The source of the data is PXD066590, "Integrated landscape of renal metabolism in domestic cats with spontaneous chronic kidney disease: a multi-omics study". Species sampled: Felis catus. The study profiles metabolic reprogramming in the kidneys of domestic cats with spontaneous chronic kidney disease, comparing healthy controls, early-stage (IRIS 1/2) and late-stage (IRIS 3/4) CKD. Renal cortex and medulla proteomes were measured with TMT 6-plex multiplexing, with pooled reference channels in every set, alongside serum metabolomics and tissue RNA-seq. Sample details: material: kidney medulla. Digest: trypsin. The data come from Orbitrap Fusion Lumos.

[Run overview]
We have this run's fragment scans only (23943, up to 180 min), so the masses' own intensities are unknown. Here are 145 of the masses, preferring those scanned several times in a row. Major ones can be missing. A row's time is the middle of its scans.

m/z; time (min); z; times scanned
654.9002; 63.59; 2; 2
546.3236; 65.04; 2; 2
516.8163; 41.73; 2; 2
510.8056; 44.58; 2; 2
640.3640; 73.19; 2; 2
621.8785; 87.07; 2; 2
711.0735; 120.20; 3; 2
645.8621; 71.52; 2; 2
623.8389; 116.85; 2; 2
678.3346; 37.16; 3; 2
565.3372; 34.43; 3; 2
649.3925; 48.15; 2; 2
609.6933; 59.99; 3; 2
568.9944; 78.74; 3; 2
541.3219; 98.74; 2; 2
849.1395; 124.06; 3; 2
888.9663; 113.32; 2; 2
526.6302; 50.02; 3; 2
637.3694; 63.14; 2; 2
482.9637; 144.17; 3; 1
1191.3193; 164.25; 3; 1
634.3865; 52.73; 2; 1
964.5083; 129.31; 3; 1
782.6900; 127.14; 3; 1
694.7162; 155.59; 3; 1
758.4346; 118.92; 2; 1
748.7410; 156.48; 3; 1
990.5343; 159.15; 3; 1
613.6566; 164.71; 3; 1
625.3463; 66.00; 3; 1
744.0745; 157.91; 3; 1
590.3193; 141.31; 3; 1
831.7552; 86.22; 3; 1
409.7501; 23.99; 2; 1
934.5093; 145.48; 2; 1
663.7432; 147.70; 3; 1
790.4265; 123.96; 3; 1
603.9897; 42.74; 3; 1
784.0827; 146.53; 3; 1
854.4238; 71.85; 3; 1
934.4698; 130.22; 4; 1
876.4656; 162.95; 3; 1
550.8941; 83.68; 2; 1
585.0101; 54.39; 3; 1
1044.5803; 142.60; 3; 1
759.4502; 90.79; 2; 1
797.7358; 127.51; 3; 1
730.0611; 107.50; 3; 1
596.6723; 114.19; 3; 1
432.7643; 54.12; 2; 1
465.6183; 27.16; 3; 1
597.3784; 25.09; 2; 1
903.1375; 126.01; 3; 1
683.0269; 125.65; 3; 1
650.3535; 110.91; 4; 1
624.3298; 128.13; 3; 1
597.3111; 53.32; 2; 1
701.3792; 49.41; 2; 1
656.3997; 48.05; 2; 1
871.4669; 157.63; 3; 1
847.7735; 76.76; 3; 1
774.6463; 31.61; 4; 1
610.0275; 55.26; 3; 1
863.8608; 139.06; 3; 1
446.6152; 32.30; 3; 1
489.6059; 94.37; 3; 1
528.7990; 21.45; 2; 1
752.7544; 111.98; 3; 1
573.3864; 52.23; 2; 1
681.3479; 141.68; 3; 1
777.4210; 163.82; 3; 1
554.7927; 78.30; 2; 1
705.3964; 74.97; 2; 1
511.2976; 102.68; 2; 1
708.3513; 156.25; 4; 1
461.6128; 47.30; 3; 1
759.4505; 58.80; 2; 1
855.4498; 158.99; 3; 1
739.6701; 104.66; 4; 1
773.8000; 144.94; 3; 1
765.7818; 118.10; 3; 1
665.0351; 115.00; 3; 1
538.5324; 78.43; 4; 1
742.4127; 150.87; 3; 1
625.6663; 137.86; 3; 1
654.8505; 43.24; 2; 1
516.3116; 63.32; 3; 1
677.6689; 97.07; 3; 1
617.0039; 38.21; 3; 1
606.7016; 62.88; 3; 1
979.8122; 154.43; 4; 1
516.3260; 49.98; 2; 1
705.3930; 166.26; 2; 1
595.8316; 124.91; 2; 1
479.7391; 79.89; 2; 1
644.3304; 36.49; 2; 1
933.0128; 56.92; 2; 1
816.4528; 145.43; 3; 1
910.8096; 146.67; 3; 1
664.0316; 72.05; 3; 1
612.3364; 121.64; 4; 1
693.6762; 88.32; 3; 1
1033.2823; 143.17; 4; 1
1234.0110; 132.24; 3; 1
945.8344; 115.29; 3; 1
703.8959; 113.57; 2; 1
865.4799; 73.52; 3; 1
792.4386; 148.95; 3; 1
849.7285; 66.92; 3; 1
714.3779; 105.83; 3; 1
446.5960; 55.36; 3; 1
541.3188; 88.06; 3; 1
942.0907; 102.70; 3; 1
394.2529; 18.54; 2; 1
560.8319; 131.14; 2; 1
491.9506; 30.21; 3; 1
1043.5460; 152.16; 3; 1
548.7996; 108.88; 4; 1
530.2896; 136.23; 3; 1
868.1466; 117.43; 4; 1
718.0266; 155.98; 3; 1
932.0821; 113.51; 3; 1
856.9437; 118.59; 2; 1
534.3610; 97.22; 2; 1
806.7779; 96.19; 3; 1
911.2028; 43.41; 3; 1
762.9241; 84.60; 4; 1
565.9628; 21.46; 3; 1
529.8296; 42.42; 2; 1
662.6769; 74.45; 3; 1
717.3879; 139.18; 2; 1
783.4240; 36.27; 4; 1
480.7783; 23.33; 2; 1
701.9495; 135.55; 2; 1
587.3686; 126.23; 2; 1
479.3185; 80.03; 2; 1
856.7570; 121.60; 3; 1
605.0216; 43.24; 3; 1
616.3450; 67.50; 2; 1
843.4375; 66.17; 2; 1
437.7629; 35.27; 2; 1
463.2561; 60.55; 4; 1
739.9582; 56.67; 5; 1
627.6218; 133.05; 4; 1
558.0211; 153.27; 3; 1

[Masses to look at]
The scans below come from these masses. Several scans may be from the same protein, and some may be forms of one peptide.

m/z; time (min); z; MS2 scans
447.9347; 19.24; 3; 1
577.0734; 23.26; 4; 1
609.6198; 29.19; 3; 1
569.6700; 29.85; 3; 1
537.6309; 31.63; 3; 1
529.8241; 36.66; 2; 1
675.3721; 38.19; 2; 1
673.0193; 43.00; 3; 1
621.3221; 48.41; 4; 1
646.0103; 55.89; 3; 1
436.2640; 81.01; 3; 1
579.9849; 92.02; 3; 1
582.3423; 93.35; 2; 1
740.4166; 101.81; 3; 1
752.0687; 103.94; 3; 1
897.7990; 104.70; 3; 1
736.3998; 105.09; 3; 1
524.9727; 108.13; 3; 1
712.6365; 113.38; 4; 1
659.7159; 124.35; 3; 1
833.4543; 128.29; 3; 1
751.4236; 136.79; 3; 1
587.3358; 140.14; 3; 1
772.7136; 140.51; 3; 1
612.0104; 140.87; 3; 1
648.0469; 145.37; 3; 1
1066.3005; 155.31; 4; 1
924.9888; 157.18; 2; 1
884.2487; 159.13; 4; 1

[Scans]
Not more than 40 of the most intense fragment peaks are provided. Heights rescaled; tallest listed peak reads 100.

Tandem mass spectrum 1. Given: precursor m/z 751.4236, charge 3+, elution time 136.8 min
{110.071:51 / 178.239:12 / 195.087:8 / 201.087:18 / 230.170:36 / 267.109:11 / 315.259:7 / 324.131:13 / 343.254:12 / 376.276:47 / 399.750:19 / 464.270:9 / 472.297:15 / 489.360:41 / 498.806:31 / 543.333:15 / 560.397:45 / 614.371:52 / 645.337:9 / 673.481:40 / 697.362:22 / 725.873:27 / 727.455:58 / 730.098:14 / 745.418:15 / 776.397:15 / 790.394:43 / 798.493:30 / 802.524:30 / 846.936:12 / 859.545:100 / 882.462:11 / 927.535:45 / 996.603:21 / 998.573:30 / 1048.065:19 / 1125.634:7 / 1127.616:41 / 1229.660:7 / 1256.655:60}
Fragment matches:
| m/z | ion |
|---|---|
| 376.28 | y1 +K[TMT6plex] |
| 489.36 | y2 +L |
| 560.40 | y3 +A |
| 673.48 | y4 +L |
| 802.52 | y5 +E |
| 859.55 | y6 +G |
| 996.60 | y7 +H |
| 498.81 | y7^2 |
| 343.25 | b1 +[TMT6plex]-L |
| 472.30 | b2 +E |
| 543.33 | b3 +A |
| 614.37 | b4 +A |
| 727.46 | b5 +I |
| 798.49 | b6 +A |
| 927.54 | b7 +E |
| 998.57 | b8 +A |
| 1127.62 | b9 +E |
| 1256.66 | b10 +E |
| 697.36 | b11^2 +H |
| 725.87 | b12^2 +G |
| 790.39 | b13^2 +E |
| 846.94 | b14^2 +L |
| 882.46 | b15^2 +A |
| 315.26 | a1 |
| 745.42 | precursor-H2O^3 |
| 195.09 | internal HG |
| 201.09 | internal EA |
| 267.11 | internal EH |
| 324.13 | internal EHG |
| 110.07 | immonium H |
| 230.17 | cleaved tag |
Possible identities:
- [TMT6plex]-LEAAIAEAEEHGELALK[TMT6plex] - 99%
Source protein: Keratin, type II cytoskeletal 7 (KRT7, A0ABI8AL73) (or a close relative)

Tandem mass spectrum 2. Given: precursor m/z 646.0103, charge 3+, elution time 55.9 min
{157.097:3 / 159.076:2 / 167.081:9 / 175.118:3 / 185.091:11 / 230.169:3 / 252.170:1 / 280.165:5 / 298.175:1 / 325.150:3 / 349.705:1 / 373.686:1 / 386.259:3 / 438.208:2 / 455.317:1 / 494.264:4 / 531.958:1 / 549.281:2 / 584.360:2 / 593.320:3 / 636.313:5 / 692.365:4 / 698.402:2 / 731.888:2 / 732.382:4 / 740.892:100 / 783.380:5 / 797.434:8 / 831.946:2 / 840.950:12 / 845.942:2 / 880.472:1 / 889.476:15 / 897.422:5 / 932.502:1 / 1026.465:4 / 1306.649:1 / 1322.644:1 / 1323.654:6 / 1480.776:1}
Fragment matches:
| m/z | ion |
|---|---|
| 175.12 | y1 +R |
| 549.28 | y4 +C[Carbamidomethyl]LT |
| 636.31 | y5 +S |
| 783.38 | y6 +F |
| 897.42 | y7 +N |
| 1026.47 | y8 +E |
| 692.37 | y9^2 +K[TMT6plex] |
| 1480.78 | y10 +P |
| 740.89 | y10^2 |
| 797.43 | y11^2 +I |
| 840.95 | y12^2 +S |
| 889.48 | y13^2 +P |
| 593.32 | y13^3 |
| 159.08 | b2 +SA |
| 731.89 | y10-H2O^2 |
| 732.38 | y10-NH3^2 |
| 831.95 | y12-H2O^2 |
| 880.47 | y13-H2O^2 |
| 325.15 | b4-H2O |
| 157.10 | internal PS-CO |
| 167.08 | internal PS-H2O |
| 185.09 | internal PS |
| 280.17 | internal PSI-H2O |
| 298.18 | internal PSI |
| 455.32 | internal PK[TMT6plex] |
| 584.36 | internal PK[TMT6plex]E |
| 698.40 | internal PK[TMT6plex]EN |
| 932.50 | internal PK[TMT6plex]ENFS |
| 230.17 | cleaved tag |
Possible identities:
- SAPSIPK[TMT6plex]ENFSC[Carbamidomethyl]LTR - 99%
Source protein: Malate dehydrogenase, cytoplasmic (MDH1, Q7YRU4)

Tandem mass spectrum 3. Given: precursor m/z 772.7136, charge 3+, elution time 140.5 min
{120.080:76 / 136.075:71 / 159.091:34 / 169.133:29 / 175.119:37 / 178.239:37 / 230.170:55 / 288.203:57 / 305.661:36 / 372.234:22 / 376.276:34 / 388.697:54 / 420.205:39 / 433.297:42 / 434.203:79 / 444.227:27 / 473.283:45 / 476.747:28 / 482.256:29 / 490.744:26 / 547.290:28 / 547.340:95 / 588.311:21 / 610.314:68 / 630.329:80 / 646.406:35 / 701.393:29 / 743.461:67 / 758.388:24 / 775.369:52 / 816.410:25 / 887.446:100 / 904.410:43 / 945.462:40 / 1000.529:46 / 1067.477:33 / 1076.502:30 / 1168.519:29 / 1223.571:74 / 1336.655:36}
Fragment matches:
| m/z | ion |
|---|---|
| 175.12 | y1 +R |
| 473.28 | y5 |
| 588.31 | y6 +D |
| 701.39 | y7 +I |
| 945.46 | y9 +DE |
| 1076.50 | y10 +M |
| 1223.57 | y11 +F |
| 1336.66 | y12 +I |
| 482.26 | b2 +[TMT6plex]-DH |
| 610.31 | b3 +Q |
| 305.66 | b3^2 |
| 434.20 | b5^2 +PC[Carbamidomethyl] |
| 490.74 | b6^2 +I |
| 547.29 | b7^2 +I |
| 120.08 | immonium F |
| 230.17 | cleaved tag |
Possible identities:
- [TMT6plex]-DHQPC[Carbamidomethyl]IIFMDEIDAIGGR - 99%
Source protein: AAA+ ATPase domain-containing protein (PSMC6, A0ABI7WRC7)

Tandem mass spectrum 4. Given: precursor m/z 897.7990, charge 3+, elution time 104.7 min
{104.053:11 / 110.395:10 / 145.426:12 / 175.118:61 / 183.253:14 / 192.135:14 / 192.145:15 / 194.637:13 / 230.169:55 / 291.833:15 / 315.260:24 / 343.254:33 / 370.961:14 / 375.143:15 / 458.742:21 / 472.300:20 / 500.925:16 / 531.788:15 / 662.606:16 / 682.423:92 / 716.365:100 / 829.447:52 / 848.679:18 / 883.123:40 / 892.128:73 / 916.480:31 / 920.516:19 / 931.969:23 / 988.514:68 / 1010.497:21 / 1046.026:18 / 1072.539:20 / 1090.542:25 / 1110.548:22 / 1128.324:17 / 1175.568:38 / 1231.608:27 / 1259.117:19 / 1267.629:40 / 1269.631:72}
Fragment matches:
| m/z | ion |
|---|---|
| 175.12 | y1 +R |
| 682.42 | y6 |
| 931.97 | y18^2 |
| 988.51 | y19^2 +I |
| 1046.03 | y20^2 +D |
| 1110.55 | y21^2 +E |
| 343.25 | b1 +[TMT6plex]-L |
| 472.30 | b2 +E |
| 716.37 | b4 +ED |
| 829.45 | b5 +I |
| 916.48 | b6 +S |
| 1090.54 | b8 +SS |
| 1072.54 | b8-H2O |
| 315.26 | a1 |
| 892.13 | precursor-NH3^3 |
| 104.05 | immonium M |
| 230.17 | cleaved tag |
Possible identities:
- [TMT6plex]-LEEDISSSMTNSTAASRPPVTLR - 90%
Source protein: K Homology domain-containing protein (PCBP2, A0ABI8A4Y3)

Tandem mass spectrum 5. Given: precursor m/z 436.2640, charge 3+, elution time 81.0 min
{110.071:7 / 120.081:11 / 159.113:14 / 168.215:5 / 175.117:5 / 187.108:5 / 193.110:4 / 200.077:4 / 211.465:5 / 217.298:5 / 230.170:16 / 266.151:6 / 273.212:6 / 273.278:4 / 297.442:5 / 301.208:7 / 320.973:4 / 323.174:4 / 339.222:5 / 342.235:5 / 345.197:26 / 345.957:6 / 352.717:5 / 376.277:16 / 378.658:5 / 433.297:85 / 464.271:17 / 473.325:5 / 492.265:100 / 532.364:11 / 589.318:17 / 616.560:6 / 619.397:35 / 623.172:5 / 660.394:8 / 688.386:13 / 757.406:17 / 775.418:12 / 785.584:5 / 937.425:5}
Fragment matches:
| m/z | ion |
|---|---|
| 376.28 | y1 +K[TMT6plex] |
| 433.30 | y2 +G |
| 532.36 | y3 +V |
| 619.40 | y4 +S |
| 345.20 | b1 +[TMT6plex]-D |
| 492.27 | b2 +F |
| 589.32 | b3 +P |
| 688.39 | b4 +V |
| 775.42 | b5 +S |
| 757.41 | b5-H2O |
| 464.27 | a2 |
| 660.39 | a4 |
| 159.11 | internal VS-CO |
| 187.11 | internal VS |
| 120.08 | immonium F |
| 230.17 | cleaved tag |
Possible identities:
- [TMT6plex]-DFPVSVGK[TMT6plex] - 99%
Source protein: Sushi domain-containing protein (A0ABI7ZLC8)

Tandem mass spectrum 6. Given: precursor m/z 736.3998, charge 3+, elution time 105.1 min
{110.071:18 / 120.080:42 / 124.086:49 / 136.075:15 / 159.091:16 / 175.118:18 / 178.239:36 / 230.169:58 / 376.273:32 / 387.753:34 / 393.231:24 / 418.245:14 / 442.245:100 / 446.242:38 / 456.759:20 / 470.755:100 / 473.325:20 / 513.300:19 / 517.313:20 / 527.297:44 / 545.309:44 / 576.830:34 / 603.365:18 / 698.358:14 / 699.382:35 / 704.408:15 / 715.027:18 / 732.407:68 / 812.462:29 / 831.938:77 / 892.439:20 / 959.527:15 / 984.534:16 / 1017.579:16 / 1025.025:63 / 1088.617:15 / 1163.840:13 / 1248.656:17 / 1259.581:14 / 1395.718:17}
Fragment matches:
| m/z | ion |
|---|---|
| 175.12 | y1 +R |
| 387.75 | y4^2 +LK[TMT6plex]E |
| 1017.58 | y7 +GAD |
| 1088.62 | y8 +A |
| 1248.66 | y9 +C[Carbamidomethyl] |
| 1395.72 | y10 +F |
| 698.36 | y10^2 |
| 831.94 | y13^2 +PGI |
| 446.24 | b2 +[TMT6plex]-SE |
| 545.31 | b3 +V |
| 699.38 | b5 +PG |
| 812.46 | b6 +I |
| 959.53 | b7 +F |
| 527.30 | b3-H2O |
| 418.25 | a2 |
| 517.31 | a3 |
| 120.08 | immonium F |
| 230.17 | cleaved tag |
Possible identities:
- [TMT6plex]-SEVPGIFC[Carbamidomethyl]AGADLK[TMT6plex]ER - 99%
Source protein: AU RNA binding methylglutaconyl-CoA hydratase (AUH, A0ABI7WX74)

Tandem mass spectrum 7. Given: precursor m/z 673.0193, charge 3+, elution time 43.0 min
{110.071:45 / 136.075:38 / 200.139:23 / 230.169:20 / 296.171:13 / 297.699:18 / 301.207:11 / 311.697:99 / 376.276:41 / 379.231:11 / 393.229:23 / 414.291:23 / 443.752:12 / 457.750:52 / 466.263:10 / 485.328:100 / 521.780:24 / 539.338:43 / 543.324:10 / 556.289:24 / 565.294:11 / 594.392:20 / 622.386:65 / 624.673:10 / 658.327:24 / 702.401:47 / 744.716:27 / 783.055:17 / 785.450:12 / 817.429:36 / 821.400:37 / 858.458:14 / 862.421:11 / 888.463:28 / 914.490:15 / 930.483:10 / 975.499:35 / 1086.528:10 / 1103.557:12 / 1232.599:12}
Fragment matches:
| m/z | ion |
|---|---|
| 376.28 | y1 +K[TMT6plex] |
| 539.34 | y2 +Y |
| 702.40 | y3 +Y |
| 817.43 | y4 +D |
| 888.46 | y5 +A |
| 975.50 | y6 +S |
| 1103.56 | y7 +Q |
| 1232.60 | y8 +E |
| 301.21 | b1 +[TMT6plex]-A |
| 414.29 | b2 +I |
| 485.33 | b3 +A |
| 622.39 | b4 +H |
| 311.70 | b4^2 |
| 785.45 | b5 +Y |
| 393.23 | b5^2 |
| 914.49 | b6 +E |
| 457.75 | b6^2 |
| 521.78 | b7^2 +Q |
| 565.29 | b8^2 +S |
| 658.33 | b10^2 +AD |
| 1086.53 | y7-NH3 |
| 556.29 | b8-H2O^2 |
| 594.39 | a4 |
| 110.07 | immonium H |
| 136.08 | immonium Y |
| 230.17 | cleaved tag |
Possible identities:
- [TMT6plex]-AIAHYEQSADYYK[TMT6plex] - 99%
Source protein: NSF attachment protein alpha (NAPA, A0ABI8AB29)

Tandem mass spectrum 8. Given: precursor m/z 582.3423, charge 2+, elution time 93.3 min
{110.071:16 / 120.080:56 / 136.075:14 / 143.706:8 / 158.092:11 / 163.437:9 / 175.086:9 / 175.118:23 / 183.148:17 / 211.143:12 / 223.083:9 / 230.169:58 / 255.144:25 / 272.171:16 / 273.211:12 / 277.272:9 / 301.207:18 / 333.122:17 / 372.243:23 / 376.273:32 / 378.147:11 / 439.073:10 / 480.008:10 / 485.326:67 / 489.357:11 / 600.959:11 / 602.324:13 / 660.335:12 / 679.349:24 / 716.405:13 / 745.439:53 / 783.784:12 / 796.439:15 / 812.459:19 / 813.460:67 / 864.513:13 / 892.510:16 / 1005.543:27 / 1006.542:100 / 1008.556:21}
Fragment matches:
| m/z | ion |
|---|---|
| 175.12 | y1 +R |
| 272.17 | y2 +P |
| 679.35 | y5 +PYF |
| 301.21 | b1 +[TMT6plex]-A |
| 372.24 | b2 +A |
| 485.33 | b3 +L |
| 745.44 | b5 +PY |
| 892.51 | b6 +F |
| 158.09 | y1-NH3 |
| 255.14 | y2-NH3 |
| 273.21 | a1 |
| 864.51 | a6 |
| 120.08 | immonium F |
| 136.08 | immonium Y |
| 230.17 | cleaved tag |
Possible identities:
- [TMT6plex]-AALPYFPR - 99%
Source protein: Olfactomedin like 3 (OLFML3, A0ABI8ADT0)

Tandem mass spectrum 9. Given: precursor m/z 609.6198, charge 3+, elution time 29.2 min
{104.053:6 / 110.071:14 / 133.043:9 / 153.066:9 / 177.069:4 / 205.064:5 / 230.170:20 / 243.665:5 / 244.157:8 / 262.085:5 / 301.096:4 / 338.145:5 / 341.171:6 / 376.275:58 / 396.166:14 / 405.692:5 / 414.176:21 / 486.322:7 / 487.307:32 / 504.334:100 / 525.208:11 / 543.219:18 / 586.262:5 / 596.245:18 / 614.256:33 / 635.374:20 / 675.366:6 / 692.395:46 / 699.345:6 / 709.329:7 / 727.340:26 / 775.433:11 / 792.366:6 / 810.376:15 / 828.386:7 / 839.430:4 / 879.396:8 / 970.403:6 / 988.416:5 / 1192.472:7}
Fragment matches: nothing assigned
Possible identities: unassigned

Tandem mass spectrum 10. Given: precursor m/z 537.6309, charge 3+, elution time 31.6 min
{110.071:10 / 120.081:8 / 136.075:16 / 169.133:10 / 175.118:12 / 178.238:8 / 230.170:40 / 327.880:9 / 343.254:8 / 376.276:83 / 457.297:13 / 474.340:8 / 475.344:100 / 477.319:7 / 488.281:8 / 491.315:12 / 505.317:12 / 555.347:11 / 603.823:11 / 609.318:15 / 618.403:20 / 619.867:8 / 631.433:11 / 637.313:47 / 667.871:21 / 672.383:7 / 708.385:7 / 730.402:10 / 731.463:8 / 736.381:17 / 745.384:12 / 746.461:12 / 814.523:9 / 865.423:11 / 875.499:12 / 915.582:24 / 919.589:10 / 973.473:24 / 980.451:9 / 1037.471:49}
Fragment matches:
| m/z | ion |
|---|---|
| 376.28 | y1 +K[TMT6plex] |
| 475.34 | y2 +V |
| 631.43 | y4 +GV |
| 746.46 | y5 +D |
| 875.50 | y6 +E |
| 637.31 | b5 |
| 736.38 | b6 +V |
| 865.42 | b7 +E |
| 980.45 | b8 +D |
| 1037.47 | b9 +G |
| 672.38 | b6-CH4SO |
| 973.47 | b9-CH4SO |
| 609.32 | a5 |
| 708.39 | a6 |
| 120.08 | immonium F |
| 230.17 | cleaved tag |
Possible identities:
- RFSM[Oxidation]VVEDGVVK[TMT6plex] - 99%
Source protein: Peroxiredoxin-5 (A0ABI7YRC6)

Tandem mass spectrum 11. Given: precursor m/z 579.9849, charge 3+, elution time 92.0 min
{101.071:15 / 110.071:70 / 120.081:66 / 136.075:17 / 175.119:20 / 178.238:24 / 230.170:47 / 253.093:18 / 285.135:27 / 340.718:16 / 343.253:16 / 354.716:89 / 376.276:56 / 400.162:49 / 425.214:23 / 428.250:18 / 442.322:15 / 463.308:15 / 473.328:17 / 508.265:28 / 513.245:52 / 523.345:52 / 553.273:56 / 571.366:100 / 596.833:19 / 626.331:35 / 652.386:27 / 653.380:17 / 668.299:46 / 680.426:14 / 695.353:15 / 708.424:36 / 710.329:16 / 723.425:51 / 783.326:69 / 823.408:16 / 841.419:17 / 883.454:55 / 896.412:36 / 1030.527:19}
Fragment matches:
| m/z | ion |
|---|---|
| 376.28 | y1 +K[TMT6plex] |
| 523.35 | y2 +F |
| 652.39 | y3 +E |
| 723.43 | y4 +A |
| 883.45 | y5 +C[Carbamidomethyl] |
| 1030.53 | y6 +F |
| 343.25 | b1 +[TMT6plex]-L |
| 442.32 | b2 +V |
| 571.37 | b3 +E |
| 708.42 | b4 +H |
| 354.72 | b4^2 |
| 428.25 | b5^2 +F |
| 508.27 | b6^2 +C[Carbamidomethyl] |
| 680.43 | a4 |
| 285.14 | internal HF |
| 513.25 | internal VEHF |
| 110.07 | immonium H |
| 120.08 | immonium F |
| 230.17 | cleaved tag |
Possible identities:
- [TMT6plex]-LVEHFC[Carbamidomethyl]AEFK[TMT6plex] - 99%
Source protein: Heat shock protein 105 kDa (HSPA4L, A0ABI7YCK3)

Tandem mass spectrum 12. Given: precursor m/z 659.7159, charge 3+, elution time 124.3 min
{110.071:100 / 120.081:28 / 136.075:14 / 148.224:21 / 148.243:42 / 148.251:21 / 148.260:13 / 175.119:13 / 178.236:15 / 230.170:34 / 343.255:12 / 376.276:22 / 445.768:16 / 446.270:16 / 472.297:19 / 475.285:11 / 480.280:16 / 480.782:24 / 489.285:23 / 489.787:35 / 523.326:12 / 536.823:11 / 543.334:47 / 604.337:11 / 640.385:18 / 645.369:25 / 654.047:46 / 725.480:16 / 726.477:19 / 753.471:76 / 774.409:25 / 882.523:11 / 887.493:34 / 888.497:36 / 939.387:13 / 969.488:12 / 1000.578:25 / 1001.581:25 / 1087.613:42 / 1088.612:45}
Fragment matches:
| m/z | ion |
|---|---|
| 175.12 | y1 +R |
| 645.37 | y5 |
| 774.41 | y6 +E |
| 887.49 | y7 +L |
| 1000.58 | y8 +L |
| 1087.61 | y9 +S |
| 343.26 | b1 +[TMT6plex]-I |
| 472.30 | b2 +E |
| 543.33 | b3 +A |
| 640.39 | b4 +P |
| 753.47 | b5 +L |
| 445.77 | b6^2 +H |
| 489.29 | b7^2 +S |
| 480.28 | b7-H2O^2 |
| 536.82 | b8-H2O^2 |
| 725.48 | a5 |
| 110.07 | immonium H |
| 230.17 | cleaved tag |
| 446.27 | b6^2 M+1 |
| 888.50 | y7 M+1 |
| 1001.58 | y8 M+1 |
| 1088.61 | y9 M+1 |
Possible identities:
- [TMT6plex]-IEAPLHSLLEQTQLR - 99%
Source protein: Heat shock protein 105 kDa (HSPA4L, A0ABI7YCK3)

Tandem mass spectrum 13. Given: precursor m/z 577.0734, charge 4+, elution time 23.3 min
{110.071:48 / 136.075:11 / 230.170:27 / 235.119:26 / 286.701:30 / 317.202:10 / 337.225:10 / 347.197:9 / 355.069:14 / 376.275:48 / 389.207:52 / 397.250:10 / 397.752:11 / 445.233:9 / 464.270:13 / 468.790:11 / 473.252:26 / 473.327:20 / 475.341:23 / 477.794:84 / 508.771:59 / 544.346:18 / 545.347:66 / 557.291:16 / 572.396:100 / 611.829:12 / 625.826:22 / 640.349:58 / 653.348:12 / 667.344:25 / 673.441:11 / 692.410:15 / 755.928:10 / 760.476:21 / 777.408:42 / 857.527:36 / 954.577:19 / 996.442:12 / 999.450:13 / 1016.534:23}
Fragment matches:
| m/z | ion |
|---|---|
| 376.28 | y1 +K[TMT6plex] |
| 475.34 | y2 +V |
| 572.40 | y3 +P |
| 286.70 | y3^2 |
| 673.44 | y4 +T |
| 337.23 | y4^2 |
| 760.48 | y5 +S |
| 857.53 | y6 +P |
| 954.58 | y7 +P |
| 477.79 | y7^2 |
| 317.20 | b1 +[TMT6plex]-S |
| 640.35 | b4 +PPE |
| 777.41 | b5 +H |
| 389.21 | b5^2 |
| 473.25 | b7^2 +PA |
| 1016.53 | b8 +A |
| 508.77 | b8^2 |
| 625.83 | b10^2 +PH |
| 468.79 | y7-H2O^2 |
| 755.93 | y13-H2O^2 |
| 667.34 | b11-H2O^2 |
| 235.12 | internal HP |
| 110.07 | immonium H |
| 230.17 | cleaved tag |
Possible identities:
- [TMT6plex]-SPPEHPAAPHTPPSTPVK[TMT6plex] - 99%
Source protein: Class II aldolase/adducin N-terminal domain-containing protein (ADD1, A0ABI7ZW12)

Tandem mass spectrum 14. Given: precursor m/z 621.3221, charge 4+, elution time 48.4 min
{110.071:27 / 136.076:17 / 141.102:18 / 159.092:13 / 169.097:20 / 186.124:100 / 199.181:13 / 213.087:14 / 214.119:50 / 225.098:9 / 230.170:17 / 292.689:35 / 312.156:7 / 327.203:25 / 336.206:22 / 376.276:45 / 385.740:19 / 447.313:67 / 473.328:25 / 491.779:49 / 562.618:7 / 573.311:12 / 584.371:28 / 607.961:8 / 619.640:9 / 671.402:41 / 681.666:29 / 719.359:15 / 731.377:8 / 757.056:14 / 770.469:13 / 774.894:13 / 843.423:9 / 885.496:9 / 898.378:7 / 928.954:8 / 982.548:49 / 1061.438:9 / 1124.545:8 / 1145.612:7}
Fragment matches:
| m/z | ion |
|---|---|
| 376.28 | y1 +K[TMT6plex] |
| 447.31 | y2 +A |
| 584.37 | y3 +H |
| 292.69 | y3^2 |
| 671.40 | y4 +S |
| 336.21 | y4^2 |
| 770.47 | y5 +V |
| 385.74 | y5^2 |
| 885.50 | y6 +D |
| 982.55 | y7 +P |
| 491.78 | y7^2 |
| 1145.61 | y8 +Y |
| 573.31 | y8^2 |
| 731.38 | y11^2 +STQ |
| 774.89 | y12^2 +S |
| 843.42 | y13^2 +H |
| 562.62 | y13^3 |
| 928.95 | y15^2 +GN |
| 619.64 | y15^3 |
| 681.67 | y16^3 +W |
| 719.36 | y17^3 +I |
| 757.06 | y18^3 +I |
| 214.12 | b2 +NV |
| 327.20 | b3 +I |
| 186.12 | a2 |
| 213.09 | internal PD |
| 225.10 | internal HS |
| 312.16 | internal PDV |
| 110.07 | immonium H |
| 136.08 | immonium Y |
| 159.09 | immonium W |
| 230.17 | cleaved tag |
Possible identities:
- NVIIWGNHSSTQYPDVSHAK[TMT6plex] - 99%
Source protein: Malate dehydrogenase, cytoplasmic (MDH1, Q7YRU4)

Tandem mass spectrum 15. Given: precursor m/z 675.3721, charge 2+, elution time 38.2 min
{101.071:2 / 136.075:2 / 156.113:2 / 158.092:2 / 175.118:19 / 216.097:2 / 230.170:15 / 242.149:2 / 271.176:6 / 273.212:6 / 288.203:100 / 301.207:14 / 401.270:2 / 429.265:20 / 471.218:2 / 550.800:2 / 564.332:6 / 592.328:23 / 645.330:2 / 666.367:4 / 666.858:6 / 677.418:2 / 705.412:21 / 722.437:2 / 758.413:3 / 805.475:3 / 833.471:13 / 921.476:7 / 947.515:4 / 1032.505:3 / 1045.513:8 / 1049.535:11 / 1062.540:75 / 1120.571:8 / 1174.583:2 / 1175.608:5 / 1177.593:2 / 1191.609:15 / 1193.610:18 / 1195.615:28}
Fragment matches:
| m/z | ion |
|---|---|
| 175.12 | y1 +R |
| 288.20 | y2 +I |
| 645.33 | y5 +QND |
| 758.41 | y6 +L |
| 921.48 | y7 +Y |
| 1049.54 | y8 +Q |
| 301.21 | b1 +[TMT6plex]-A |
| 429.27 | b2 +Q |
| 592.33 | b3 +Y |
| 705.41 | b4 +L |
| 833.47 | b5 +Q |
| 947.52 | b6 +N |
| 1062.54 | b7 +D |
| 158.09 | y1-NH3 |
| 271.18 | y2-NH3 |
| 1032.51 | y8-NH3 |
| 1045.51 | b7-NH3 |
| 273.21 | a1 |
| 401.27 | a2 |
| 564.33 | a3 |
| 677.42 | a4 |
| 805.48 | a5 |
| 666.37 | precursor-H2O^2 |
| 666.86 | precursor-NH3^2 |
| 242.15 | internal LQ |
| 471.22 | internal LQND |
| 101.07 | immonium Q |
| 136.08 | immonium Y |
| 230.17 | cleaved tag |
Possible identities:
- [TMT6plex]-AQYLQNDIR - 99%
Source protein: DSBA-like thioredoxin domain-containing protein (GSTK1, A0ABI7Y9V5)

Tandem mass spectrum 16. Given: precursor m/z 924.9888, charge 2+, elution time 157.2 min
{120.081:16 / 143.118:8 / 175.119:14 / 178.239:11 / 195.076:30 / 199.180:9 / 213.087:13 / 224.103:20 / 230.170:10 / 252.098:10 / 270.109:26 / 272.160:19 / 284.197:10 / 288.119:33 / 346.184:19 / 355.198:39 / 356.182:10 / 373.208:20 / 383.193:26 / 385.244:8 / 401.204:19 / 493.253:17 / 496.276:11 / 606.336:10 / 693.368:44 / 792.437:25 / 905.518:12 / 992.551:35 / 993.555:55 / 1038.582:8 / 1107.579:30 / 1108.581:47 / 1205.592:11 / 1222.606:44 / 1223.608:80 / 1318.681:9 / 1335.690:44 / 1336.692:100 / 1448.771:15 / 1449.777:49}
Fragment matches:
| m/z | ion |
|---|---|
| 175.12 | y1 +R |
| 346.18 | y3 +GN |
| 493.25 | y4 +F |
| 606.34 | y5 +L |
| 693.37 | y6 +S |
| 792.44 | y7 +V |
| 905.52 | y8 +L |
| 992.55 | y9 +S |
| 1107.58 | y10 +D |
| 1222.61 | y11 +D |
| 1335.69 | y12 +L |
| 1448.77 | y13 +L |
| 288.12 | b3 +ETG |
| 401.20 | b4 +L |
| 213.09 | b2-H2O |
| 270.11 | b3-H2O |
| 383.19 | b4-H2O |
| 496.28 | b5-H2O |
| 373.21 | a4 |
| 272.16 | internal TGL |
| 284.20 | internal GLL |
| 385.24 | internal TGLL |
| 120.08 | immonium F |
Possible identities:
- ETGLLLDDSLVSLFGNR - 99%
Source protein: Peroxiredoxin-5 (A0ABI7YRC6)

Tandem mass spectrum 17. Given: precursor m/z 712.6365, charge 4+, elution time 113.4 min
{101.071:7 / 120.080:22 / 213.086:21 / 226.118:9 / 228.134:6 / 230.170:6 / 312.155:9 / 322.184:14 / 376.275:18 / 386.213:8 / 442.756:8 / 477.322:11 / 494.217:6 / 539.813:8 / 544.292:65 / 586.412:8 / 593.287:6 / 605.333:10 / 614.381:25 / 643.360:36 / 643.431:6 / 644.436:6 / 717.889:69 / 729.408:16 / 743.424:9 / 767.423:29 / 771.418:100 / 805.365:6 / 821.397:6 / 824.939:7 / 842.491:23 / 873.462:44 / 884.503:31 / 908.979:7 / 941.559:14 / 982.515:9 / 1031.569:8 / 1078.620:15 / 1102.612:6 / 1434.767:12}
Fragment matches:
| m/z | ion |
|---|---|
| 376.28 | y1 +K[TMT6plex] |
| 477.32 | y2 +T |
| 614.38 | y3 +H |
| 729.41 | y4 +D |
| 842.49 | y5 +I |
| 941.56 | y6 +V |
| 1078.62 | y7 +H |
| 539.81 | y7^2 |
| 605.33 | y8^2 +M |
| 1434.77 | y10 +PQ |
| 717.89 | y10^2 |
| 767.42 | y11^2 +V |
| 824.94 | y12^2 +D |
| 873.46 | y13^2 +P |
| 908.98 | y14^2 +A |
| 982.52 | y15^2 +F |
| 544.29 | b4 |
| 643.36 | b5 +V |
| 771.42 | b6 +Q |
| 884.50 | b7 +I |
| 1031.57 | b8 +F |
| 1102.61 | b9 +A |
| 743.42 | a6 |
| 213.09 | internal PD |
| 226.12 | internal PQ |
| 228.13 | internal VQ |
| 312.16 | internal PDV |
| 494.22 | internal PQMH |
| 593.29 | internal PQMHV |
| 101.07 | immonium Q |
| 120.08 | immonium F |
| 230.17 | cleaved tag |
Possible identities:
- [TMT6plex]-GGAEVQIFAPDVPQMHVIDHTK[TMT6plex] - 99%
Source protein: ES1 protein homolog, mitochondrial (A0ABI7YWJ1)

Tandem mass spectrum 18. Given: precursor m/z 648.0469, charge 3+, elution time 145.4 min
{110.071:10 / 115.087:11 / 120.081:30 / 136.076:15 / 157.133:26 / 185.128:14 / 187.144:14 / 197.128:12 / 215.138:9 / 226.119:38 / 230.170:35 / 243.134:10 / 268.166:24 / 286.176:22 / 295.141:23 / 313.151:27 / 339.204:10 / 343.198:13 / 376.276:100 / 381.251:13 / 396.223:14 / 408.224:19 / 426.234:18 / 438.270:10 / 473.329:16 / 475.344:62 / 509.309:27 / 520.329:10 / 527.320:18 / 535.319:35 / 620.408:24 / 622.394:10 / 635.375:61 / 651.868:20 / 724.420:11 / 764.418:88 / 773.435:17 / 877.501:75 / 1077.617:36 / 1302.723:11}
Fragment matches:
| m/z | ion |
|---|---|
| 376.28 | y1 +K[TMT6plex] |
| 475.34 | y2 +V |
| 635.38 | y3 +C[Carbamidomethyl] |
| 764.42 | y4 +E |
| 877.50 | y5 +I |
| 1077.62 | y7 +SI |
| 1302.72 | y9 +PQ |
| 651.87 | y9^2 |
| 185.13 | b2 +AI |
| 286.18 | b3 +T |
| 527.32 | b6 +IAG |
| 268.17 | b3-H2O |
| 381.25 | b4-H2O |
| 509.31 | b6-H2O |
| 622.39 | b7-H2O |
| 157.13 | a2 |
| 187.14 | internal IT-CO |
| 197.13 | internal IT-H2O |
| 215.14 | internal IT |
| 226.12 | internal PQ |
| 243.13 | internal IE |
| 295.14 | internal PQS-H2O |
| 313.15 | internal PQS |
| 339.20 | internal IPQ |
| 343.20 | internal TIAG |
| 396.22 | internal GIPQ |
| 426.23 | internal IPQS |
| 230.17 | cleaved tag |
Possible identities:
- AITIAGIPQSIIEC[Carbamidomethyl]VK[TMT6plex] - 99%
Source protein: K Homology domain-containing protein (PCBP2, A0ABI8A4Y3)

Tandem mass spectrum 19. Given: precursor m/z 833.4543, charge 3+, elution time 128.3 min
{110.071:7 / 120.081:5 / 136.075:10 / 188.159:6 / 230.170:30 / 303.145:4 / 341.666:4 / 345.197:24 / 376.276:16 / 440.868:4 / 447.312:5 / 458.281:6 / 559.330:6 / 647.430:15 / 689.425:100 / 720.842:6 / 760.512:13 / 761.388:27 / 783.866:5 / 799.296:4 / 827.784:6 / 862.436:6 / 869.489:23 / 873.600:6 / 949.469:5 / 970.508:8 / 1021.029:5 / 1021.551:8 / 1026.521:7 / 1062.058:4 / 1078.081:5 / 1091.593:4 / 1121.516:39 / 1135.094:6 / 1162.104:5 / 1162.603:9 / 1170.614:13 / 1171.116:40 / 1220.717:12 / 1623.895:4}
Fragment matches:
| m/z | ion |
|---|---|
| 376.28 | y1 +K[TMT6plex] |
| 447.31 | y2 +A |
| 647.43 | y4 +SL |
| 760.51 | y5 +L |
| 873.60 | y6 +L |
| 689.43 | y10^2 |
| 869.49 | y14^2 |
| 345.20 | b1 +[TMT6plex]-D |
| 458.28 | b2 +I |
| 559.33 | b3 +T |
| 761.39 | b5 +SD |
| 862.44 | b6 +T |
| 949.47 | b7 +S |
| 1121.52 | b9 +GD |
| 720.84 | b11^2 +YR |
| 1026.52 | b17^2 |
| 827.78 | precursor-NH3^3 |
| 136.08 | immonium Y |
| 230.17 | cleaved tag |
Possible identities:
- [TMT6plex]-DITSDTSGDYRNALLSLAK[TMT6plex] - 99%
Source protein: Annexin (ANXA1, A0ABI7YAP7)

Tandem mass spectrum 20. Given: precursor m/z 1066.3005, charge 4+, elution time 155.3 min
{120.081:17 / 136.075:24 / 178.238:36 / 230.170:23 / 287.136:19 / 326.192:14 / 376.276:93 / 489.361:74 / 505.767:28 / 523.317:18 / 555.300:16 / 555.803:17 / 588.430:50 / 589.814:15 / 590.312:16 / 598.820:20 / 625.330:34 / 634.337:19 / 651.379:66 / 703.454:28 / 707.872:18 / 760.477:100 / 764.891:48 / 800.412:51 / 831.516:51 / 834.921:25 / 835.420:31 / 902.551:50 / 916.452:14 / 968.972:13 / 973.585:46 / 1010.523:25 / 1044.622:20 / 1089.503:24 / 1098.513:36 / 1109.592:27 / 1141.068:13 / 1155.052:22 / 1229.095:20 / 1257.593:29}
Fragment matches:
| m/z | ion |
|---|---|
| 376.28 | y1 +K[TMT6plex] |
| 489.36 | y2 +I |
| 588.43 | y3 +V |
| 703.45 | y4 +D |
| 760.48 | y5 +G |
| 831.52 | y6 +A |
| 902.55 | y7 +A |
| 973.59 | y8 +A |
| 1044.62 | y9 +A |
| 523.32 | b3 +[TMT6plex]-GVH |
| 651.38 | b4 +Q |
| 326.19 | b4^2 |
| 1010.52 | b7 +PFD |
| 505.77 | b7^2 |
| 1109.59 | b8 +V |
| 555.30 | b8^2 |
| 598.82 | b9^2 +S |
| 634.34 | b10^2 +A |
| 707.87 | b11^2 +F |
| 764.89 | b12^2 +N |
| 800.41 | b13^2 +A |
| 968.97 | b16^2 +SYS |
| 1098.51 | b19^2 +DSG |
| 1155.05 | b20^2 +L |
| 589.81 | b9-H2O^2 |
| 625.33 | b10-H2O^2 |
| 834.92 | b14-H2O^2 |
| 835.42 | b14-NH3^2 |
| 916.45 | b15-H2O^2 |
| 1089.50 | b19-H2O^2 |
| 287.14 | internal SQA |
| 120.08 | immonium F |
| 136.08 | immonium Y |
| 230.17 | cleaved tag |
| 555.80 | b8^2 M+1 |
| 590.31 | b9-H2O^2 M+1 |
Possible identities:
- [TMT6plex]-GVHQPFDVSAFNASYSDSGLFGIYTISQAAAAGDVIK[TMT6plex] - 99%
Source protein: Ubiquinol-cytochrome c reductase core protein 2 (UQCRC2, A0ABI7YQ76)

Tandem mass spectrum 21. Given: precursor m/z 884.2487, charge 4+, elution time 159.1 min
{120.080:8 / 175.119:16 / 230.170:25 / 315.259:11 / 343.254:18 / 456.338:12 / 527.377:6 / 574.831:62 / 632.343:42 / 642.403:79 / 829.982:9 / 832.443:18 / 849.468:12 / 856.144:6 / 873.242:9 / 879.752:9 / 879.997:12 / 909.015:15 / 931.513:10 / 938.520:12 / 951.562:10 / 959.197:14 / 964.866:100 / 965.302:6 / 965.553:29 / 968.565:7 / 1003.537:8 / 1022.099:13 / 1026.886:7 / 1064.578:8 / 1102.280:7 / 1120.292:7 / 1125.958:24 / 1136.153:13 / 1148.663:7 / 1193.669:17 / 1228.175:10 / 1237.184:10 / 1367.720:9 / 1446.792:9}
Fragment matches:
| m/z | ion |
|---|---|
| 175.12 | y1 +R |
| 849.47 | y7 |
| 1148.66 | y10 +SLV |
| 574.83 | y10^2 |
| 632.34 | y11^2 +D |
| 938.52 | y17^2 |
| 856.14 | y21^3 |
| 1446.79 | y25^2 |
| 964.87 | y25^3 |
| 1026.89 | y27^3 +AD |
| 1064.58 | y28^3 +L |
| 343.25 | b1 +[TMT6plex]-L |
| 456.34 | b2 +L |
| 527.38 | b3 +A |
| 642.40 | b4 +D |
| 968.57 | b8 |
| 829.98 | b12^2 |
| 909.02 | b14^2 +TG |
| 965.55 | b15^2 +L |
| 1022.10 | b16^2 +L |
| 1136.15 | b18^2 +LD |
| 1193.67 | b19^2 +D |
| 1237.18 | b20^2 +S |
| 832.44 | y7-NH3 |
| 931.51 | y8-NH3 |
| 1228.18 | b20-H2O^2 |
| 315.26 | a1 |
| 879.75 | precursor-H2O^4 |
| 880.00 | precursor-NH3^4 |
| 120.08 | immonium F |
| 230.17 | cleaved tag |
Possible identities:
- [TMT6plex]-LLADPTGAFGK[TMT6plex]ETGLLLDDSLVSLFGNRR - 99%
Source protein: Peroxiredoxin-5 (A0ABI7YRC6)

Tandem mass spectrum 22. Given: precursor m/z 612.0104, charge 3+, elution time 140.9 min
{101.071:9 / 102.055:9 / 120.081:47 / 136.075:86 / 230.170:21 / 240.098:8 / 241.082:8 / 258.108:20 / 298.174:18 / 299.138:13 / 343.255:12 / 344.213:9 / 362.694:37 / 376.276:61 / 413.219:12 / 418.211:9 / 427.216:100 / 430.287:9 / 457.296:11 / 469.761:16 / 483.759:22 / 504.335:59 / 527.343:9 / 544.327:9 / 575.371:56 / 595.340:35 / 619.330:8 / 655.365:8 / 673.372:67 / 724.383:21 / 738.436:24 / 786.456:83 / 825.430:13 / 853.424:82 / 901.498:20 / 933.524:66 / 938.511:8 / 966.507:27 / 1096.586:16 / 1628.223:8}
Fragment matches:
| m/z | ion |
|---|---|
| 376.28 | y1 +K[TMT6plex] |
| 504.34 | y2 +Q |
| 575.37 | y3 +A |
| 738.44 | y4 +Y |
| 901.50 | y5 +Y |
| 344.21 | b1 +[TMT6plex]-N |
| 457.30 | b2 +I |
| 544.33 | b3 +S |
| 673.37 | b4 +E |
| 786.46 | b5 +L |
| 933.52 | b6 +F |
| 1096.59 | b7 +Y |
| 655.37 | b4-H2O |
| 101.07 | immonium Q |
| 102.06 | immonium E |
| 120.08 | immonium F |
| 136.08 | immonium Y |
| 230.17 | cleaved tag |
Possible identities:
- [TMT6plex]-NISELFYYAQK[TMT6plex] - 99%
Source protein: Mitochondrial Rho GTPase (RHOT1, A0ABI8A565)

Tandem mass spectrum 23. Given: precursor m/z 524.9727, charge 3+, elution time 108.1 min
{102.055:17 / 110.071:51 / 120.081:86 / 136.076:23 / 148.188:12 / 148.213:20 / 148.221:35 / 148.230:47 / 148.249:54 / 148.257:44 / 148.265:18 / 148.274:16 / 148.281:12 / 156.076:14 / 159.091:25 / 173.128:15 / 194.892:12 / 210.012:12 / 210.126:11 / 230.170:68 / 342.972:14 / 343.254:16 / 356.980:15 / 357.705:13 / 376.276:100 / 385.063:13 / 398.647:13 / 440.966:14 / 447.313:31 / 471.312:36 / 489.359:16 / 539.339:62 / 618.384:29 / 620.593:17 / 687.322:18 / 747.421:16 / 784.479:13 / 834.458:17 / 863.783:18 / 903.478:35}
Fragment matches:
| m/z | ion |
|---|---|
| 376.28 | y1 +K[TMT6plex] |
| 539.34 | y2 +Y |
| 343.25 | b1 +[TMT6plex]-I |
| 471.31 | b2 +Q |
| 618.38 | b3 +F |
| 747.42 | b4 +E |
| 834.46 | b5 +S |
| 903.48 | b6-H2O |
| 102.06 | immonium E |
| 120.08 | immonium F |
| 136.08 | immonium Y |
| 230.17 | cleaved tag |
Possible identities:
- [TMT6plex]-IQFESSLYK[TMT6plex] - 99%
Source protein: Interleukin-18 (IL18, Q95M33)

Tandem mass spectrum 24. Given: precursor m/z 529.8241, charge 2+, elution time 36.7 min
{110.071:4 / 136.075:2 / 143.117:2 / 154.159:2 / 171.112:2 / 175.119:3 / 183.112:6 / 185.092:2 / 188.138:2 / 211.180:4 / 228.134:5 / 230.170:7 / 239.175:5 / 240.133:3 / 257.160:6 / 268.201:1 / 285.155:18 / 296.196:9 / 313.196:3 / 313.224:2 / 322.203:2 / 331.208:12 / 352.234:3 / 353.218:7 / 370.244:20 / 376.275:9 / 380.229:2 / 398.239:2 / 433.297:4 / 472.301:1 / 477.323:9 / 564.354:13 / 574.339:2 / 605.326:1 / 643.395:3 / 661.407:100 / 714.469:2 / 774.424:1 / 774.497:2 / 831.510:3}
Fragment matches:
| m/z | ion |
|---|---|
| 376.28 | y1 +K[TMT6plex] |
| 477.32 | y2 +T |
| 564.35 | y3 +S |
| 661.41 | y4 +P |
| 331.21 | y4^2 |
| 774.50 | y5 +L |
| 831.51 | y6 +G |
| 228.13 | b3 +GGL |
| 285.16 | b4 +G |
| 398.24 | b5 +L |
| 643.40 | y4-H2O |
| 322.20 | y4-H2O^2 |
| 380.23 | b5-H2O |
| 257.16 | a4 |
| 370.24 | a5 |
| 143.12 | internal GL-CO |
| 171.11 | internal GL |
| 185.09 | internal PS |
| 230.17 | cleaved tag |
Possible identities:
- GGLGLPSTK[TMT6plex] - 99%
Source protein: Ubiquinol-cytochrome c reductase core protein 2 (UQCRC2, A0ABI7YQ76)

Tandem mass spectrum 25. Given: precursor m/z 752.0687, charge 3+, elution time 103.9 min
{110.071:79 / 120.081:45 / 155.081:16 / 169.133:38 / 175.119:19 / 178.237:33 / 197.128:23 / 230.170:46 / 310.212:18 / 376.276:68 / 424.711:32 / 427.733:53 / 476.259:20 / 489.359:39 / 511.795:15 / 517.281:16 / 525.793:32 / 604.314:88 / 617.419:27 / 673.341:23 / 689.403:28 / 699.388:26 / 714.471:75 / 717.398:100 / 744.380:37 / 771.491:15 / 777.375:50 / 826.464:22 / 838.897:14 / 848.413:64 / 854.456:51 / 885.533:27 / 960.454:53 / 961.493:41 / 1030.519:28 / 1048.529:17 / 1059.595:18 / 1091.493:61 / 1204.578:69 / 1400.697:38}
Fragment matches:
| m/z | ion |
|---|---|
| 376.28 | y1 +K[TMT6plex] |
| 489.36 | y2 +I |
| 617.42 | y4 +GA |
| 714.47 | y5 +P |
| 771.49 | y6 +G |
| 885.53 | y8 +GG |
| 1059.60 | y10 +SS |
| 777.38 | b6 |
| 848.41 | b7 +A |
| 961.49 | b8 +L |
| 1048.53 | b9 +S |
| 1030.52 | b9-H2O |
| 120.08 | immonium F |
| 230.17 | cleaved tag |
Possible identities:
- [TMT6plex]-GTMGSNALSFSSGGGPGAIK[TMT6plex] - 99%
Source protein: Keratin, type II cytoskeletal 7 (KRT7, A0ABI8AL73) (or a close relative)

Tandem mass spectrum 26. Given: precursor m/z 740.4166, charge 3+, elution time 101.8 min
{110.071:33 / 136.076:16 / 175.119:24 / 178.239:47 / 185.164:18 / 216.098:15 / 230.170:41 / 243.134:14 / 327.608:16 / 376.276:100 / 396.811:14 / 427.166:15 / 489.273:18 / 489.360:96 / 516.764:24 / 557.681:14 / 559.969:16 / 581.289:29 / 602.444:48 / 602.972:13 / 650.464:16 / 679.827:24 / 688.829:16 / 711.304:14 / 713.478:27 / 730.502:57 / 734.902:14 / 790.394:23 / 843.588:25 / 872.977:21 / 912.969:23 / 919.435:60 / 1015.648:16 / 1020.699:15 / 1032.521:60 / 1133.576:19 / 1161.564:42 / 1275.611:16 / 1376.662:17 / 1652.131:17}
Fragment matches:
| m/z | ion |
|---|---|
| 376.28 | y1 +K[TMT6plex] |
| 489.36 | y2 +I |
| 602.44 | y3 +L |
| 730.50 | y4 +Q |
| 843.59 | y5 +L |
| 790.39 | b10 |
| 919.44 | b11 +E |
| 1032.52 | b12 +L |
| 516.76 | b12^2 |
| 1161.56 | b13 +E |
| 581.29 | b13^2 |
| 1275.61 | b14 +N |
| 1376.66 | b15 +T |
| 688.83 | b15^2 |
| 713.48 | y4-NH3 |
| 679.83 | b15-H2O^2 |
| 1133.58 | a13 |
| 216.10 | internal NT |
| 243.13 | internal EL |
| 230.17 | cleaved tag |
Possible identities:
- RPPGGPGGGGELENTLQLIK[TMT6plex] - 99%
Source protein: Olfactomedin like 3 (OLFML3, A0ABI8ADT0)

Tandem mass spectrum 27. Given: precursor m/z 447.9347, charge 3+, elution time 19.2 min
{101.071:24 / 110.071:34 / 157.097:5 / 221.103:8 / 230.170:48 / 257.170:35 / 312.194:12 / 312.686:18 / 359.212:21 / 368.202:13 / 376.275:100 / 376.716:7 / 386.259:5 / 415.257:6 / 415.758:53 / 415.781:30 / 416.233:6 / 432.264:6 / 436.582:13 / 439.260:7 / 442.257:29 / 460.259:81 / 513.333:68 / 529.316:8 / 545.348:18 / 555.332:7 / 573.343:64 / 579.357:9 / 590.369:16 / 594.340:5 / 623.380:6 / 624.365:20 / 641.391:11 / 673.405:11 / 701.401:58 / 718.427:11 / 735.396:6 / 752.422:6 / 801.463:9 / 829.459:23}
Fragment matches:
| m/z | ion |
|---|---|
| 376.28 | y1 +K[TMT6plex] |
| 513.33 | y2 +H |
| 257.17 | y2^2 |
| 641.39 | y3 +Q |
| 359.21 | b1 +[TMT6plex]-E |
| 460.26 | b2 +T |
| 573.34 | b3 +L |
| 701.40 | b4 +Q |
| 829.46 | b5 +Q |
| 623.38 | y3-H2O |
| 624.37 | y3-NH3 |
| 312.69 | y3-NH3^2 |
| 752.42 | y4-NH3 |
| 376.72 | y4-NH3^2 |
| 555.33 | b3-H2O |
| 432.26 | a2 |
| 545.35 | a3 |
| 673.41 | a4 |
| 801.46 | a5 |
| 442.26 | precursor-NH3^3 |
| 101.07 | immonium Q |
| 110.07 | immonium H |
| 230.17 | cleaved tag |
Possible identities:
- [TMT6plex]-ETLQQHK[TMT6plex] - 99%
Source protein: Histidine kinase/HSP90-like ATPase domain-containing protein (HSP90B1, A0ABI7Y6V5)

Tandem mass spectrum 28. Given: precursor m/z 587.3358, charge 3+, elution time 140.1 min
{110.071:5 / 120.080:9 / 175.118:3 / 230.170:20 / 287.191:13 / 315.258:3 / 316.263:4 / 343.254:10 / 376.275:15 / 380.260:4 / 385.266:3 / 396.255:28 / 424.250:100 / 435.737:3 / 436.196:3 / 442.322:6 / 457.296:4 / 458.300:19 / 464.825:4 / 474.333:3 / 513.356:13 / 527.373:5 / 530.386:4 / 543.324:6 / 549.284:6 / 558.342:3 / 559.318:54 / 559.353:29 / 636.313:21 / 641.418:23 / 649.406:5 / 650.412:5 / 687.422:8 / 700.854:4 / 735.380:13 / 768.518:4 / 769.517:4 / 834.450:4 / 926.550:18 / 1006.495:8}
Fragment matches:
| m/z | ion |
|---|---|
| 175.12 | y1 +R |
| 436.20 | y3 +TC[Carbamidomethyl] |
| 549.28 | y4 +L |
| 636.31 | y5 +S |
| 735.38 | y6 +V |
| 834.45 | y7 +V |
| 1006.50 | y9 +GD |
| 343.25 | b1 +[TMT6plex]-I |
| 442.32 | b2 +V |
| 513.36 | b3 +A |
| 641.42 | b4 +Q |
| 926.55 | b7 +IGD |
| 315.26 | a1 |
| 230.17 | cleaved tag |
Possible identities:
- [TMT6plex]-IVAQIGDVVSLTC[Carbamidomethyl]R - 99%
Source protein: Ig-like domain-containing protein (VCAM1, A0ABI7Z2Z2)

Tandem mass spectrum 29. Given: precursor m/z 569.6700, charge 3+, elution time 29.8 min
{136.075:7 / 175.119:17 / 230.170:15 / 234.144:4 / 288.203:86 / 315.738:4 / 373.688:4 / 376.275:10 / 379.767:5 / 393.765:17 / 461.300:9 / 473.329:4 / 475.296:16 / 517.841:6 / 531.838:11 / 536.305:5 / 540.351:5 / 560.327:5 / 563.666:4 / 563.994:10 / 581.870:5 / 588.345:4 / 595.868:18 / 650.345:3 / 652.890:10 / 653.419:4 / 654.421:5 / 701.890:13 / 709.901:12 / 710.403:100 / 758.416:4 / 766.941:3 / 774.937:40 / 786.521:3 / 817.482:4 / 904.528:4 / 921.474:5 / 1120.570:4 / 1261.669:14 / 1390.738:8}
Relative to scan 15, this peptide measures about 357.26 Da heavier. The peaks in common include scan 15's y1, y2, y6 and y7. Shifted by that mass: scan 15's b2 to 786.52 (b3 here).
Fragment matches:
| m/z | ion |
|---|---|
| 175.12 | y1 +R |
| 288.20 | y2 +I |
| 758.42 | y6 |
| 921.47 | y7 +Y |
| 1120.57 | y9 +AQ |
| 786.52 | b3 +[TMT6plex]-K[TMT6plex]AQ |
| 393.77 | b3^2 |
| 475.30 | b4^2 +Y |
| 531.84 | b5^2 +L |
| 595.87 | b6^2 +Q |
| 652.89 | b7^2 +N |
| 710.40 | b8^2 +D |
| 766.94 | b9^2 +I |
| 701.89 | b8-NH3^2 |
| 563.67 | precursor-H2O^3 |
| 563.99 | precursor-NH3^3 |
| 136.08 | immonium Y |
| 230.17 | cleaved tag |
Possible identities:
- [TMT6plex]-K[TMT6plex]AQYLQNDIR - 99%
Source protein: DSBA-like thioredoxin domain-containing protein (GSTK1, A0ABI7Y9V5)

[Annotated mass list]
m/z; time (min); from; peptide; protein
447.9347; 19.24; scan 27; [TMT6plex]-ETLQQHK[TMT6plex]; HSP90B1
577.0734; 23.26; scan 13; [TMT6plex]-SPPEHPAAPHTPPSTPVK[TMT6plex]; ADD1
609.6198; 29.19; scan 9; unlabelled; -
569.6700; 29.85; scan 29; [TMT6plex]-K[TMT6plex]AQYLQNDIR; GSTK1
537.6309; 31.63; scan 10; RFSM[Oxidation]VVEDGVVK[TMT6plex]; Peroxiredoxin-5 (A0ABI7YRC6)
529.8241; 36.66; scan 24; GGLGLPSTK[TMT6plex]; UQCRC2
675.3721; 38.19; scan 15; [TMT6plex]-AQYLQNDIR; GSTK1
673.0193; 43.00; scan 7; [TMT6plex]-AIAHYEQSADYYK[TMT6plex]; NAPA
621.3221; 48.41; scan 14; NVIIWGNHSSTQYPDVSHAK[TMT6plex]; MDH1
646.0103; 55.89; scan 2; SAPSIPK[TMT6plex]ENFSC[Carbamidomethyl]LTR; MDH1
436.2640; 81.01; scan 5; [TMT6plex]-DFPVSVGK[TMT6plex]; Sushi domain-containing protein (A0ABI7ZLC8)
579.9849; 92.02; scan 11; [TMT6plex]-LVEHFC[Carbamidomethyl]AEFK[TMT6plex]; HSPA4L
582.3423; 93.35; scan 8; [TMT6plex]-AALPYFPR; OLFML3
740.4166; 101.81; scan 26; RPPGGPGGGGELENTLQLIK[TMT6plex]; OLFML3
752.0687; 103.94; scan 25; [TMT6plex]-GTMGSNALSFSSGGGPGAIK[TMT6plex]; KRT7 (or a close relative)
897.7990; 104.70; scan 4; [TMT6plex]-LEEDISSSMTNSTAASRPPVTLR; PCBP2
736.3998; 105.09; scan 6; [TMT6plex]-SEVPGIFC[Carbamidomethyl]AGADLK[TMT6plex]ER; AUH
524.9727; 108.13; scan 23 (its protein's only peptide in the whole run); [TMT6plex]-IQFESSLYK[TMT6plex]; IL18 (rests on one peptide)
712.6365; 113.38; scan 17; [TMT6plex]-GGAEVQIFAPDVPQMHVIDHTK[TMT6plex]; ES1 protein homolog, mitochondrial (A0ABI7YWJ1)
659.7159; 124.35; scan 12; [TMT6plex]-IEAPLHSLLEQTQLR; HSPA4L
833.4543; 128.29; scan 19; [TMT6plex]-DITSDTSGDYRNALLSLAK[TMT6plex]; ANXA1
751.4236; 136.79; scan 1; [TMT6plex]-LEAAIAEAEEHGELALK[TMT6plex]; KRT7 (or a close relative)
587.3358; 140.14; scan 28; [TMT6plex]-IVAQIGDVVSLTC[Carbamidomethyl]R; VCAM1
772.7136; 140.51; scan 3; [TMT6plex]-DHQPC[Carbamidomethyl]IIFMDEIDAIGGR; PSMC6
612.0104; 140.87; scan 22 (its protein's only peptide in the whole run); [TMT6plex]-NISELFYYAQK[TMT6plex]; RHOT1 (rests on one peptide)
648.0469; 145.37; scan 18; AITIAGIPQSIIEC[Carbamidomethyl]VK[TMT6plex]; PCBP2
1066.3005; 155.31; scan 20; [TMT6plex]-GVHQPFDVSAFNASYSDSGLFGIYTISQAAAAGDVIK[TMT6plex]; UQCRC2
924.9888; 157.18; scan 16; ETGLLLDDSLVSLFGNR; Peroxiredoxin-5 (A0ABI7YRC6)
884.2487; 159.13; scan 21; [TMT6plex]-LLADPTGAFGK[TMT6plex]ETGLLLDDSLVSLFGNRR; Peroxiredoxin-5 (A0ABI7YRC6)

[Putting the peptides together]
- Scans 1 and 25: 2 peptides of Keratin, type II cytoskeletal 7 (KRT7, A0ABI8AL73). These scans cover residues 334-350 and 435-454 of its 470 residues.
- Scans 2 and 14: 2 peptides of Malate dehydrogenase, cytoplasmic (MDH1, Q7YRU4). These scans cover residues 143-157 and 180-199 of its 334 residues.
- Scans 4 and 18: 2 peptides of K Homology domain-containing protein (PCBP2, A0ABI8A4Y3). These scans cover residues 79-101 and 145-160 of its 336 residues.
- Scans 8 and 26: 2 peptides of Olfactomedin like 3 (OLFML3, A0ABI8ADT0). These scans cover residues 204-223 and 340-347 of its 386 residues.
- Scans 10, 16 and 21: 3 peptides of Peroxiredoxin-5 (A0ABI7YRC6). These scans cover residues 95-123 and 126-137 of its 160 residues.
- Scans 11 and 12: 2 peptides of Heat shock protein 105 kDa (HSPA4L, A0ABI7YCK3). These scans cover residues 261-270 and 338-352 of its 880 residues.
- Scans 15 and 29: 2 peptides of DSBA-like thioredoxin domain-containing protein (GSTK1, A0ABI7Y9V5). These scans cover residues 62-71 of its 437 residues.
- Scans 20 and 24: 2 peptides of Ubiquinol-cytochrome c reductase core protein 2 (UQCRC2, A0ABI7YQ76). These scans cover residues 242-250 and 316-352 of its 453 residues.